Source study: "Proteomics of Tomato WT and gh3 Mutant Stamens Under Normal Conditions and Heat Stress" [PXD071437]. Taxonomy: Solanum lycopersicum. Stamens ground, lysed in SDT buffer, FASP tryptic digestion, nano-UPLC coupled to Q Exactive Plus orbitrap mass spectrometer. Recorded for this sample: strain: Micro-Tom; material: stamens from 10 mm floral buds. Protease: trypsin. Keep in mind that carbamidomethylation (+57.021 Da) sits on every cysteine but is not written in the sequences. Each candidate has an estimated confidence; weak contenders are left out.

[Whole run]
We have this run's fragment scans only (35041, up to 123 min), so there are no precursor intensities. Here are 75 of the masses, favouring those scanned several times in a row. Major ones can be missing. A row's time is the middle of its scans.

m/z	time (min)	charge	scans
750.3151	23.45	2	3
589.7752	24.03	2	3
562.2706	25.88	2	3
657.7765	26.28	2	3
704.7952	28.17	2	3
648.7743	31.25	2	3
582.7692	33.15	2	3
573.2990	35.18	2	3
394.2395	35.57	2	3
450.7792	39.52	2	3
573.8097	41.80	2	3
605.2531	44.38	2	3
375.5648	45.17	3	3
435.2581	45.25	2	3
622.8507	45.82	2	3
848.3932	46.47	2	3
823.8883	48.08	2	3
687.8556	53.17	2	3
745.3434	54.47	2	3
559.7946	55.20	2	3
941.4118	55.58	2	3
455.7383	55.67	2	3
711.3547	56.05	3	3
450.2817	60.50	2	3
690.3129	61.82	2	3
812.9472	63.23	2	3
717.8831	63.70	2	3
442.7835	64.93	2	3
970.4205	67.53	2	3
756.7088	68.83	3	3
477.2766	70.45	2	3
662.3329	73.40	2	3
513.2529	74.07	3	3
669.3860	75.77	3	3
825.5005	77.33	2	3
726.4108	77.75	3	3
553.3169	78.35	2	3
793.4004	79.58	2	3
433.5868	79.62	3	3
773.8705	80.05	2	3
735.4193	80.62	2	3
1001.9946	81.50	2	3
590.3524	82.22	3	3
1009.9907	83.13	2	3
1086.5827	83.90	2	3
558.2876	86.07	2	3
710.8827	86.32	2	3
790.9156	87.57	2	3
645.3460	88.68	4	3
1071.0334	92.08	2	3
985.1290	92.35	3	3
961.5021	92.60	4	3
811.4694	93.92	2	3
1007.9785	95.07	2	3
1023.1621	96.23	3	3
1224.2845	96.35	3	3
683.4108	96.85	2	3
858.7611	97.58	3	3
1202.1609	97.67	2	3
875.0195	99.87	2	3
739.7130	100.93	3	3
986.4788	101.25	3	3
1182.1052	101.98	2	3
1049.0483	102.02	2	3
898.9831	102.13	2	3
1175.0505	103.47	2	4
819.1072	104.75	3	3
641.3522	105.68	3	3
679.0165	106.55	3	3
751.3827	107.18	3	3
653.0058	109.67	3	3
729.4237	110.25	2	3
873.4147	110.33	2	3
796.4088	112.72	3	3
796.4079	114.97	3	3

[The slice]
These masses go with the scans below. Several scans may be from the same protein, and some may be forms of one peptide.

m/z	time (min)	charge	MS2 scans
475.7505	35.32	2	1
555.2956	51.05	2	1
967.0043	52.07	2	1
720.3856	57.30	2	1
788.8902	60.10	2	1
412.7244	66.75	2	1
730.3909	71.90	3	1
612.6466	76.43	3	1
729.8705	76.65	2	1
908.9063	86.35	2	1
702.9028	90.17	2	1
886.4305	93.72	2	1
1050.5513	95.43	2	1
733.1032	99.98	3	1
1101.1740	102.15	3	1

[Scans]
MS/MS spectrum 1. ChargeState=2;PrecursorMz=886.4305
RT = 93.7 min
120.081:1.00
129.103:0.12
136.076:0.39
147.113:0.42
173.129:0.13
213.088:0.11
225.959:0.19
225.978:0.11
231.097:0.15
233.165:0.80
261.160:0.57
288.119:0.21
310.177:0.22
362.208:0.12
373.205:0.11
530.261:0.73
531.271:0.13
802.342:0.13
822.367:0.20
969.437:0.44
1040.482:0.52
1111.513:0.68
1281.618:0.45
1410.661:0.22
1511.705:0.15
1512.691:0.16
Fragment ions:
m/z 147.113: y1 +K
m/z 310.177: y2 +Y
m/z 530.261: y4 +GY
m/z 822.367: y6 +YE
m/z 969.437: y7 +F
m/z 1040.482: y8 +A
m/z 1111.513: y9 +A
m/z 1281.618: y11 +GI
m/z 1410.661: y12 +E
m/z 1511.705: y13 +T
m/z 261.160: b2 +LF
m/z 362.208: b3 +T
m/z 129.103: y1-H2O
m/z 233.165: a2
m/z 213.088: internal TE-H2O
m/z 231.097: internal TE
m/z 288.119: internal TEG
m/z 120.081: imm F
m/z 136.076: imm Y
Call: LFTEGIAAFYEGYYK [near certain, 99%]

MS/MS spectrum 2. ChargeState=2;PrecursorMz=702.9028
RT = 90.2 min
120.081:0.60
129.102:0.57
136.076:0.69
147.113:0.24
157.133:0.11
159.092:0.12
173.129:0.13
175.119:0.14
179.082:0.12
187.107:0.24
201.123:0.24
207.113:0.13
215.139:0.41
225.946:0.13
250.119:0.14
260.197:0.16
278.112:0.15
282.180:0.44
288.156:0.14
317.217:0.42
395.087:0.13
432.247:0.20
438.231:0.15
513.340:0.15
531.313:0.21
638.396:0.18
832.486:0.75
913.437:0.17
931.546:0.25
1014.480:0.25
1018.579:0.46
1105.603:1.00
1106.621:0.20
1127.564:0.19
Fragment ions:
m/z 147.113: y1 +K
m/z 260.197: y2 +L
m/z 317.217: y3 +G
m/z 432.247: y4 +D
m/z 531.313: y5 +V
m/z 832.486: y8 +TSI
m/z 931.546: y9 +V
m/z 1018.579: y10 +S
m/z 1105.603: y11 +S
m/z 187.107: b2 +VS
m/z 129.102: y1-H2O
m/z 282.180: b3-H2O
m/z 173.129: internal SL-CO
m/z 201.123: internal SL
m/z 288.156: internal SLS
Call: VSLSSVTSIVDGLK [near certain, 99%]

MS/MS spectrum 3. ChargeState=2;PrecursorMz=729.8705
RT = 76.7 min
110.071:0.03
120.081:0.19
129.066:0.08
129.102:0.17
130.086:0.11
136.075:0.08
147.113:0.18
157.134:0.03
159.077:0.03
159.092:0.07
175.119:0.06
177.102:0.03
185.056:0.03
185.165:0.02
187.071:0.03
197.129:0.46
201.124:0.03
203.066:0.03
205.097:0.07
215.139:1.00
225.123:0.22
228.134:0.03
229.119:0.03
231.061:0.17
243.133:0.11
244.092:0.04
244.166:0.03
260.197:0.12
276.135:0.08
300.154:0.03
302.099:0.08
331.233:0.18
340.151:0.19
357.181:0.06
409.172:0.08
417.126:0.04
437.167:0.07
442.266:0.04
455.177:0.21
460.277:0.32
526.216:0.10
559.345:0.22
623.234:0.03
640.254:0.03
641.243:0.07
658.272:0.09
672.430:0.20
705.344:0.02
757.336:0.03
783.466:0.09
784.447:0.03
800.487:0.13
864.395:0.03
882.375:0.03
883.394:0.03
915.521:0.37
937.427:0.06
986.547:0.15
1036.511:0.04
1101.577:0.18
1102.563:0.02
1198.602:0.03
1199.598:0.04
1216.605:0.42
Fragment ions:
m/z 147.113: y1 +K
m/z 260.197: y2 +L
m/z 331.233: y3 +A
m/z 460.277: y4 +E
m/z 559.345: y5 +V
m/z 672.430: y6 +L
m/z 800.487: y7 +Q
m/z 915.521: y8 +D
m/z 986.547: y9 +A
m/z 1101.577: y10 +D
m/z 1216.605: y11 +D
m/z 243.133: b2 +EI
m/z 129.102: y1-H2O
m/z 130.086: y1-NH3
m/z 442.266: y4-H2O
m/z 783.466: y7-NH3
m/z 1198.602: y11-H2O
m/z 225.123: b2-H2O
m/z 340.151: b3-H2O
m/z 455.177: b4-H2O
m/z 526.216: b5-H2O
m/z 641.243: b6-H2O
m/z 882.375: b8-H2O
m/z 215.139: a2
m/z 159.077: internal DA-CO
m/z 187.071: internal DA
m/z 201.124: internal ID-CO
m/z 203.066: internal DD-CO
m/z 229.119: internal ID
m/z 231.061: internal DD
m/z 244.092: internal DQ
m/z 300.154: internal VEA
m/z 302.099: internal DDA
m/z 417.126: internal DDAD
m/z 1199.598: y11-H2O isotope
Call: EIDDADQLVEALK [near certain, 99%]

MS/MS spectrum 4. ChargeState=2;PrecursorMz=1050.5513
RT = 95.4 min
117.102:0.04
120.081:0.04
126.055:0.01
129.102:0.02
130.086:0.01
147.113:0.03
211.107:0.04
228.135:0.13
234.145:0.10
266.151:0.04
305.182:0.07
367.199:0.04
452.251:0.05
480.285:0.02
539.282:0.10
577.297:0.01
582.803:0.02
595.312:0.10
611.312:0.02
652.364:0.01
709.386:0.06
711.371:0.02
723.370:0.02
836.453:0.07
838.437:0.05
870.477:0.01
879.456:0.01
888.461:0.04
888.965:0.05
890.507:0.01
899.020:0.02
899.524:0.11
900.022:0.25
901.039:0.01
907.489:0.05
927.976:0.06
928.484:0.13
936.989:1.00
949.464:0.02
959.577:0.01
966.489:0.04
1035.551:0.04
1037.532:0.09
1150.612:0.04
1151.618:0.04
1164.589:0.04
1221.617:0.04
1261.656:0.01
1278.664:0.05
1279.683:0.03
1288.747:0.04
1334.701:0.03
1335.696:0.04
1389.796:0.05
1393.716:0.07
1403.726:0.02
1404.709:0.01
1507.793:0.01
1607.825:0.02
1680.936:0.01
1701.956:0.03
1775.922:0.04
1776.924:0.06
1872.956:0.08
Fragment ions:
m/z 147.113: y1 +K
m/z 234.145: y2 +S
m/z 305.182: y3 +A
m/z 452.251: y4 +F
m/z 539.282: y5 +S
m/z 652.364: y6 +I
m/z 709.386: y7 +G
m/z 838.437: y8 +E
m/z 966.489: y9 +Q
m/z 1037.532: y10 +A
m/z 1150.612: y11 +L
m/z 1278.664: y12 +Q
m/z 1607.825: y15 +TLD
m/z 1775.922: y17 +PA
m/z 888.461: y17++
m/z 1872.956: y18 +P
m/z 936.989: y18++
m/z 228.135: b2 +VQ
m/z 129.102: y1-H2O
m/z 130.086: y1-NH3
m/z 949.464: y9-NH3
m/z 879.456: y17-H2O++
m/z 927.976: y18-H2O++
m/z 928.484: y18-NH3++
m/z 211.107: b2-NH3
m/z 577.297: b6-NH3
m/z 266.151: internal PPA
m/z 367.199: internal PPAT
m/z 480.285: internal PPATL
m/z 595.312: internal PPATLD
m/z 120.081: imm F
m/z 888.965: y17++ isotope
m/z 1151.618: y11 isotope
m/z 1776.924: y17 isotope
Call: VQPPATLDQLAQEGISFASK [near certain, 99%]

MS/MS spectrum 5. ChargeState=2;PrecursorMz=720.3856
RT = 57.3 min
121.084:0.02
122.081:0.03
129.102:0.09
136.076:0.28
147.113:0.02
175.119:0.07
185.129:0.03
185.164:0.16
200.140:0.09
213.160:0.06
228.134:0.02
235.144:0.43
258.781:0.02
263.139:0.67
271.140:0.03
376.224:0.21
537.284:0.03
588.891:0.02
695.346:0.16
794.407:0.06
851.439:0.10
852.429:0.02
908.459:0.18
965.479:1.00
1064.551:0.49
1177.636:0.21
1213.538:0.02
Fragment ions:
m/z 175.119: y1 +R
m/z 537.284: y5
m/z 695.346: y7 +SA
m/z 851.439: y9 +GV
m/z 908.459: y10 +G
m/z 965.479: y11 +G
m/z 1064.551: y12 +V
m/z 1177.636: y13 +I
m/z 263.139: b2 +YV
m/z 376.224: b3 +I
m/z 235.144: a2
m/z 185.164: internal VI-CO
m/z 213.160: internal VI
m/z 271.140: internal VGGG
m/z 136.076: imm Y
Call: YVIVGGGVSAGYAAR [near certain, 99%]

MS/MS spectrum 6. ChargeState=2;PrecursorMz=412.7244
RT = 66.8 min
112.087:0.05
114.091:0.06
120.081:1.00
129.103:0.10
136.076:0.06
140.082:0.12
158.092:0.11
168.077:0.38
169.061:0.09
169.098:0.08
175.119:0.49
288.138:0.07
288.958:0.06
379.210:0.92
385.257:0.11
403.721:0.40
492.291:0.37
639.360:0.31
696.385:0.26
Fragment ions:
m/z 175.119: y1 +R
m/z 379.210: y3 +GF
m/z 492.291: y4 +L
m/z 639.360: y5 +F
m/z 696.385: y6 +G
m/z 168.077: b2-H2O
m/z 169.061: b2-NH3
m/z 158.092: a2
m/z 403.721: parent-H2O++
m/z 112.087: imm R-NH3
m/z 120.081: imm F
Call: QGFLGFR [near certain, 99%]

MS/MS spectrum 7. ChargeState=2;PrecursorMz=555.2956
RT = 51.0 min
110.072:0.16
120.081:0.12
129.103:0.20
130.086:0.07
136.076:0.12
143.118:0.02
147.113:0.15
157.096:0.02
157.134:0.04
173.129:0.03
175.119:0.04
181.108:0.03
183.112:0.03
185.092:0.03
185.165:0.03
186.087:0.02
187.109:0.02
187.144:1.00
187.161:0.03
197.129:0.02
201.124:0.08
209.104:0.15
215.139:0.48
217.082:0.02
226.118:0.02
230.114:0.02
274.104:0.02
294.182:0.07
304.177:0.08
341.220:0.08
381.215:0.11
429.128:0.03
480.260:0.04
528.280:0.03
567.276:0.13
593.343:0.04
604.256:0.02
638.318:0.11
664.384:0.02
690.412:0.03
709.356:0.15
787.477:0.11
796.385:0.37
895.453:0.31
Fragment ions:
m/z 147.113: y1 +K
m/z 294.182: y2 +F
m/z 381.215: y3 +S
m/z 567.276: y5 +GE
m/z 638.318: y6 +A
m/z 709.356: y7 +A
m/z 796.385: y8 +S
m/z 895.453: y9 +V
m/z 215.139: b2 +TL
m/z 129.103: y1-H2O
m/z 130.086: y1-NH3
m/z 197.129: b2-H2O
m/z 187.144: a2
m/z 187.109: internal VS
m/z 217.082: internal ES
m/z 230.114: internal SAA
m/z 274.104: internal GES
m/z 120.081: imm F
Call: TLVSAAGESFK [near certain, 99%]

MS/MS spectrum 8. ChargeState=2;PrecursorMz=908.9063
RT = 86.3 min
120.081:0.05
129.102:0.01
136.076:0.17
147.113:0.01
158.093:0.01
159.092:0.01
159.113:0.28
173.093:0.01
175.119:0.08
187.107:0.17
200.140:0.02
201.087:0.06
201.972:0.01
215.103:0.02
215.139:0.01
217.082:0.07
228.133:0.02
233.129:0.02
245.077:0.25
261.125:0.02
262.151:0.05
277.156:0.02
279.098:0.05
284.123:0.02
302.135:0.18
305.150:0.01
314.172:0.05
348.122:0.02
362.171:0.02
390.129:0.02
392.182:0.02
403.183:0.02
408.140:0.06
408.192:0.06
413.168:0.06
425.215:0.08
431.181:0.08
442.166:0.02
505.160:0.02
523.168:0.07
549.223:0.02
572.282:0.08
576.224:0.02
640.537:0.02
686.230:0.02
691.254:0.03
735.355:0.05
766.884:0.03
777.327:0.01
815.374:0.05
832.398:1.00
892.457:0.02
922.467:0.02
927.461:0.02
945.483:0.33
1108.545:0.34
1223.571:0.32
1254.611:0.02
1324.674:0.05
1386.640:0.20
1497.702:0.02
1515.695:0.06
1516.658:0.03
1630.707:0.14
Fragment ions:
m/z 175.119: y1 +R
m/z 262.151: y2 +S
m/z 425.215: y3 +Y
m/z 572.282: y4 +F
m/z 832.398: y6 +PY
m/z 945.483: y7 +L
m/z 1108.545: y8 +Y
m/z 1223.571: y9 +D
m/z 1386.640: y10 +Y
m/z 1630.707: y12 +DE
m/z 187.107: b2 +SV
m/z 302.135: b3 +D
m/z 431.181: b4 +E
m/z 158.093: y1-NH3
m/z 408.192: y3-NH3
m/z 815.374: y6-NH3
m/z 284.123: b3-H2O
m/z 413.168: b4-H2O
m/z 691.254: b6-H2O
m/z 159.113: a2
m/z 403.183: a4
m/z 215.103: internal VD
m/z 217.082: internal DE-CO
m/z 233.129: internal PY-CO
m/z 245.077: internal DE
m/z 261.125: internal PY
m/z 277.156: internal YL
m/z 279.098: internal YD
m/z 390.129: internal DEY-H2O
m/z 392.182: internal DYL
m/z 408.140: internal DEY
m/z 523.168: internal DEYD
m/z 120.081: imm F
m/z 136.076: imm Y
Call: SVDEYDYLPYFYSR [near certain, 99%]

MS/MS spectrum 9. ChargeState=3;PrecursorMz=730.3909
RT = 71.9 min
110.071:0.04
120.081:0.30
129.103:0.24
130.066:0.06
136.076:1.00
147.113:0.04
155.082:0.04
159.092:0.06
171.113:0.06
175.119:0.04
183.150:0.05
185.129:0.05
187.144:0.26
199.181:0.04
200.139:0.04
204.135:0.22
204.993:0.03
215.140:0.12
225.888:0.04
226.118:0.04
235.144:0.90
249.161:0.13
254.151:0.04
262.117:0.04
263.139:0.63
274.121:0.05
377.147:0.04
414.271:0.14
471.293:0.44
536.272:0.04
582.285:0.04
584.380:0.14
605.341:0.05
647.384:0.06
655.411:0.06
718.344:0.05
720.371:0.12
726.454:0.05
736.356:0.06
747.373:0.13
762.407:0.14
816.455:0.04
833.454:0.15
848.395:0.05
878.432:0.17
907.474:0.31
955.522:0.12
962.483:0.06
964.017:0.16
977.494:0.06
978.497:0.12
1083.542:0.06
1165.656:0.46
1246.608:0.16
Fragment ions:
m/z 147.113: y1 +K
m/z 204.135: y2 +G
m/z 414.271: y4 +PI
m/z 471.293: y5 +G
m/z 584.380: y6 +I
m/z 655.411: y7 +A
m/z 726.454: y8 +A
m/z 955.522: y10 +ND
m/z 1165.656: y12 +PI
m/z 647.384: y13++ +K
m/z 907.474: y18++
m/z 964.017: y19++ +I
m/z 263.139: b2 +VY
m/z 129.103: y1-H2O
m/z 235.144: a2
m/z 155.082: internal GP
m/z 171.113: internal IG
m/z 185.129: internal AI
m/z 262.117: internal FN
m/z 377.147: internal FND
m/z 582.285: internal PINDAA
m/z 120.081: imm F
m/z 136.076: imm Y
Call: VYIGSFNDKPINDAAIGPIGK [near certain, 99%]

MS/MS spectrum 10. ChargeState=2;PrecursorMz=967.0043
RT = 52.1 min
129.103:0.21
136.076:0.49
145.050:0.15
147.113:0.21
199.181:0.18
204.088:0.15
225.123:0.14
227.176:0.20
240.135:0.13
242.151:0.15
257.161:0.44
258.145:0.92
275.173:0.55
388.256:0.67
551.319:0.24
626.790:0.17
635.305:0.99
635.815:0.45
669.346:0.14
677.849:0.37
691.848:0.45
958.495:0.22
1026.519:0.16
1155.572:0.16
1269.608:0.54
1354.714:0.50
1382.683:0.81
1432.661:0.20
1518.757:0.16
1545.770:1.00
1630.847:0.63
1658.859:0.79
Fragment ions: none
Call: no confident match

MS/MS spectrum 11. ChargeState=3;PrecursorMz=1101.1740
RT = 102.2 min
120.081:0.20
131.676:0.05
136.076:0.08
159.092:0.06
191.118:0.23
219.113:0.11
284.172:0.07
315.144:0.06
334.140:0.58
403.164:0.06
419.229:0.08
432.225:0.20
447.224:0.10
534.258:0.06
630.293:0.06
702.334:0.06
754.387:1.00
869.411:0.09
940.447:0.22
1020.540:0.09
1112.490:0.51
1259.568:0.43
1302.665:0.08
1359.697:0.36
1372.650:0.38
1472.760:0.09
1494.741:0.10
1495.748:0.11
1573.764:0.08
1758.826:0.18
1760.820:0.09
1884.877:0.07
Fragment ions:
m/z 284.172: y2 +HK
m/z 754.387: y7
m/z 869.411: y8 +D
m/z 940.447: y9 +A
m/z 1112.490: y11 +GD
m/z 1259.568: y12 +F
m/z 630.293: y12++
m/z 1372.650: y13 +L
m/z 1758.826: y17
m/z 219.113: b2 +AF
m/z 334.140: b3 +D
m/z 447.224: b4 +L
m/z 534.258: b5 +S
m/z 191.118: a2
m/z 419.229: a4
m/z 315.144: internal WQ
m/z 120.081: imm F
m/z 136.076: imm Y
m/z 159.092: imm W
Call: AFDLSWQFYGDNVGETVLFGDADPNSATHK [very likely, 90%]

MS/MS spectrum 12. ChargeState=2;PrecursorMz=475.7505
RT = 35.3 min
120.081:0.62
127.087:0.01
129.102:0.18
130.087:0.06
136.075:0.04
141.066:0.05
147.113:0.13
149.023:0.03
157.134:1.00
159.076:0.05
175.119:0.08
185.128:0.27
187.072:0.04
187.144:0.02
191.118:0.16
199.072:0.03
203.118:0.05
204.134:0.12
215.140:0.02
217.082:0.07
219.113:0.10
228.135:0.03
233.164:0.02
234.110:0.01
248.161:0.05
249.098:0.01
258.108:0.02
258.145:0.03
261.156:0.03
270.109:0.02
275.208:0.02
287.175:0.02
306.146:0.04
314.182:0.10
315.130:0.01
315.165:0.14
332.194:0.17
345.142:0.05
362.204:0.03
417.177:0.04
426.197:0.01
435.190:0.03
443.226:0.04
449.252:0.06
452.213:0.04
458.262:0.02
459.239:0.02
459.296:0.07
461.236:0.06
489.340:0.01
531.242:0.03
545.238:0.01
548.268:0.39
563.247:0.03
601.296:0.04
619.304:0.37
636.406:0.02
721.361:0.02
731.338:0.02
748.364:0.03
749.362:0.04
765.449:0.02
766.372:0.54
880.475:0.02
Fragment ions:
m/z 147.113: y1 +K
m/z 204.134: y2 +G
m/z 461.236: y4 +EQ
m/z 548.268: y5 +S
m/z 766.372: y7 +FA
m/z 185.128: b2 +AI
m/z 332.194: b3 +F
m/z 619.304: b6 +ASE
m/z 129.102: y1-H2O
m/z 130.087: y1-NH3
m/z 315.165: y3-NH3
m/z 443.226: y4-H2O
m/z 531.242: y5-NH3
m/z 748.364: y7-H2O
m/z 314.182: b3-H2O
m/z 601.296: b6-H2O
m/z 157.134: a2
m/z 141.066: internal AS-H2O
m/z 159.076: internal AS
m/z 191.118: internal FA-CO
m/z 199.072: internal SE-H2O
m/z 217.082: internal SE
m/z 219.113: internal FA
m/z 258.108: internal EQ
m/z 306.146: internal FAS
m/z 315.130: internal EQG
m/z 345.142: internal SEQ
m/z 435.190: internal FASE
m/z 120.081: imm F
Call: AIFASEQGK [near certain, 99%]

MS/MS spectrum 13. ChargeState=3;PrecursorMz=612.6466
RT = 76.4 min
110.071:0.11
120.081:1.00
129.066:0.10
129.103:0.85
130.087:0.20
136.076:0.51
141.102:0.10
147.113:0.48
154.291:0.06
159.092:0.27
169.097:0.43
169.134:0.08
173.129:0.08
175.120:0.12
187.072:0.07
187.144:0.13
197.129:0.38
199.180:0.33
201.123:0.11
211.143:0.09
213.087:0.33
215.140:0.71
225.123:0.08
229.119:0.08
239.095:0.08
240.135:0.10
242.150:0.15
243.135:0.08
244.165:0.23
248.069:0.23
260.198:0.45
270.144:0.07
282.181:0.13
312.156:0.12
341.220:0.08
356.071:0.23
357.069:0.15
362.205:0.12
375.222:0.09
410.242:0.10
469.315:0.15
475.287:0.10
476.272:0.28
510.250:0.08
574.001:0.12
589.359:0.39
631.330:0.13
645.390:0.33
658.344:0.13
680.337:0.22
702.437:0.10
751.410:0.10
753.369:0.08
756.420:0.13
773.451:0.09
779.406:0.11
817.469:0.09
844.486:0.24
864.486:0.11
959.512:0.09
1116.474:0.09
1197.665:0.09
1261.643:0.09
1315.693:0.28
Fragment ions:
m/z 147.113: y1 +K
m/z 260.198: y2 +L
m/z 375.222: y3 +D
m/z 476.272: y4 +T
m/z 589.359: y5 +L
m/z 702.437: y6 +L
m/z 817.469: y7 +D
m/z 243.135: b2 +EL
m/z 129.103: y1-H2O
m/z 130.087: y1-NH3
m/z 225.123: b2-H2O
m/z 1116.474: b9-H2O
m/z 215.140: a2
m/z 362.205: a3
m/z 120.081: imm F
Call: ELFEKEQDDLLTDLK [near certain, 99%]

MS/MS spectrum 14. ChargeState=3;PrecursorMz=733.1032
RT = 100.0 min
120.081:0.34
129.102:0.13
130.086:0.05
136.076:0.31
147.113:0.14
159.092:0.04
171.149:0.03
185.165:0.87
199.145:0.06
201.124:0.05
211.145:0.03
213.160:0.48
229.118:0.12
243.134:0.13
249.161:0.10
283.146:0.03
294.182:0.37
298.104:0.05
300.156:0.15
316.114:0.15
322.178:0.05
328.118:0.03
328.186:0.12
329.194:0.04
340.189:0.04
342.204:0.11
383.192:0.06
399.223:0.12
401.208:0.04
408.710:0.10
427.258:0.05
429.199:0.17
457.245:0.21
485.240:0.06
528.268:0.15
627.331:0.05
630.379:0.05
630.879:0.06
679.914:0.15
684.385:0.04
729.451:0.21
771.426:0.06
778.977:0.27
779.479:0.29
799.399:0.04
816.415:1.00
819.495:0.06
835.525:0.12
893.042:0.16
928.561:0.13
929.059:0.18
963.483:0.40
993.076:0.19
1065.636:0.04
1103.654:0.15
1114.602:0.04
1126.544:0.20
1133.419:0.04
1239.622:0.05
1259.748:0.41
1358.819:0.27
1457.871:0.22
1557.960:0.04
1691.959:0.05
Fragment ions:
m/z 147.113: y1 +K
m/z 294.182: y2 +F
m/z 819.495: y7
m/z 1103.654: y10 +GAR
m/z 1259.748: y12 +GV
m/z 630.379: y12++
m/z 1358.819: y13 +V
m/z 679.914: y13++
m/z 1457.871: y14 +V
m/z 729.451: y14++
m/z 778.977: y15++ +V
m/z 835.525: y16++ +I
m/z 893.042: y17++ +D
m/z 928.561: y18++ +A
m/z 993.076: y19++ +E
m/z 213.160: b2 +VL
m/z 342.204: b3 +E
m/z 528.268: b5 +AD
m/z 129.102: y1-H2O
m/z 130.086: y1-NH3
m/z 185.165: a2
m/z 171.149: internal VV-CO
m/z 199.145: internal VV
m/z 201.124: internal DI-CO
m/z 211.145: internal PL
m/z 229.118: internal DI
m/z 243.134: internal LE
m/z 298.104: internal EAD-H2O
m/z 300.156: internal ADI
m/z 316.114: internal EAD
m/z 328.186: internal DIV
m/z 399.223: internal ADIV
m/z 427.258: internal DIVV
m/z 429.199: internal LEAD
m/z 120.081: imm F
m/z 630.879: y12++ isotope
m/z 779.479: y15++ isotope
m/z 929.059: y18++ isotope
Call: VLEADIVVVGVGARPLTTLFK [near certain, 99%]

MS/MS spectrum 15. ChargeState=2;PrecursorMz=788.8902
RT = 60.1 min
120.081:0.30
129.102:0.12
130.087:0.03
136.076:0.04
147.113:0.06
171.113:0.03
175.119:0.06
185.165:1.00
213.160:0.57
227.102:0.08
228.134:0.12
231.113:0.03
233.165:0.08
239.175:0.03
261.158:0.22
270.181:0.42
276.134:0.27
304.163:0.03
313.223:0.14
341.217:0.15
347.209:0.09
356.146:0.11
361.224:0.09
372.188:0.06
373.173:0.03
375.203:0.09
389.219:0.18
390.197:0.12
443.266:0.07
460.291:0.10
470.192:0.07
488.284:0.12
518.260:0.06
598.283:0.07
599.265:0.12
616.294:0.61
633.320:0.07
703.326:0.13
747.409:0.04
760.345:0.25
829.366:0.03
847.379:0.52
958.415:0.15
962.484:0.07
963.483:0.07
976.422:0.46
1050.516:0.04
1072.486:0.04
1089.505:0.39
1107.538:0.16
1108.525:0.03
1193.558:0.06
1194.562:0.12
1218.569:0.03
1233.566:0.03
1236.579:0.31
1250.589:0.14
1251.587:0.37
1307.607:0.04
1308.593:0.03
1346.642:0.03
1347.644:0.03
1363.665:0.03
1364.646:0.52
Fragment ions:
m/z 147.113: y1 +K
m/z 261.158: y2 +N
m/z 390.197: y3 +E
m/z 616.294: y5 +PE
m/z 703.326: y6 +S
m/z 760.345: y7 +G
m/z 847.379: y8 +S
m/z 976.422: y9 +E
m/z 1089.505: y10 +L
m/z 1236.579: y11 +F
m/z 1307.607: y12 +A
m/z 1364.646: y13 +G
m/z 213.160: b2 +IV
m/z 270.181: b3 +G
m/z 341.217: b4 +A
m/z 488.284: b5 +F
m/z 129.102: y1-H2O
m/z 130.087: y1-NH3
m/z 372.188: y3-H2O
m/z 373.173: y3-NH3
m/z 598.283: y5-H2O
m/z 599.265: y5-NH3
m/z 829.366: y8-H2O
m/z 958.415: y9-H2O
m/z 1072.486: y10-NH3
m/z 1218.569: y11-H2O
m/z 185.165: a2
m/z 313.223: a4
m/z 460.291: a5
m/z 227.102: internal PE
m/z 228.134: internal VGA
m/z 276.134: internal GAF
m/z 356.146: internal PEE
m/z 375.203: internal VGAF
m/z 389.219: internal GAFL
m/z 470.192: internal PEEN
m/z 120.081: imm F
Call: IVGAFLESGSPEENK [very likely, 90%]

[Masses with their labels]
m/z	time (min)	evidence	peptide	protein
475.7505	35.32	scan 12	AIFASEQGK	AFRR
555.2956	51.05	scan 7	TLVSAAGESFK	AFRR
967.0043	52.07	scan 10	unlabelled	-
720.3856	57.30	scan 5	YVIVGGGVSAGYAAR	AFRR
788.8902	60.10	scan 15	IVGAFLESGSPEENK	AFRR
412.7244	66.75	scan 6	QGFLGFR	Uncharacterized protein (A0A3Q7J5Q2)
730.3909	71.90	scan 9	VYIGSFNDKPINDAAIGPIGK	Uncharacterized protein (A0A3Q7J5Q2)
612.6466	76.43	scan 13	ELFEKEQDDLLTDLK	Uncharacterized protein (A0A3Q7J5Q2)
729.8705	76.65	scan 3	EIDDADQLVEALK	AFRR
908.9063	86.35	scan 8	SVDEYDYLPYFYSR	AFRR
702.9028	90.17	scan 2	VSLSSVTSIVDGLK	Uncharacterized protein (A0A3Q7J5Q2)
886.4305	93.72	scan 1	LFTEGIAAFYEGYYK	AFRR
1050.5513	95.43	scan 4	VQPPATLDQLAQEGISFASK	AFRR
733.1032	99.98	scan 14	VLEADIVVVGVGARPLTTLFK	AFRR
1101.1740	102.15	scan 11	AFDLSWQFYGDNVGETVLFGDADPNSATHK	AFRR

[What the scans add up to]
- Scans 1, 3, 4, 5, 7, 8, 11, 12, 14 and 15: 10 peptides of Monodehydroascorbate reductase (AFRR, Q43497). These scans cover residues 8-22, 104-114, 147-159, 202-216, 249-269, 328-380, 391-405 and 413-432 of its 433 residues.
- Scans 2, 6, 9 and 13: 4 peptides of Uncharacterized protein (LOC101262894, A0A3Q7J5Q2). These scans cover residues 65-71, 152-165 and 391-426 of its 545 residues.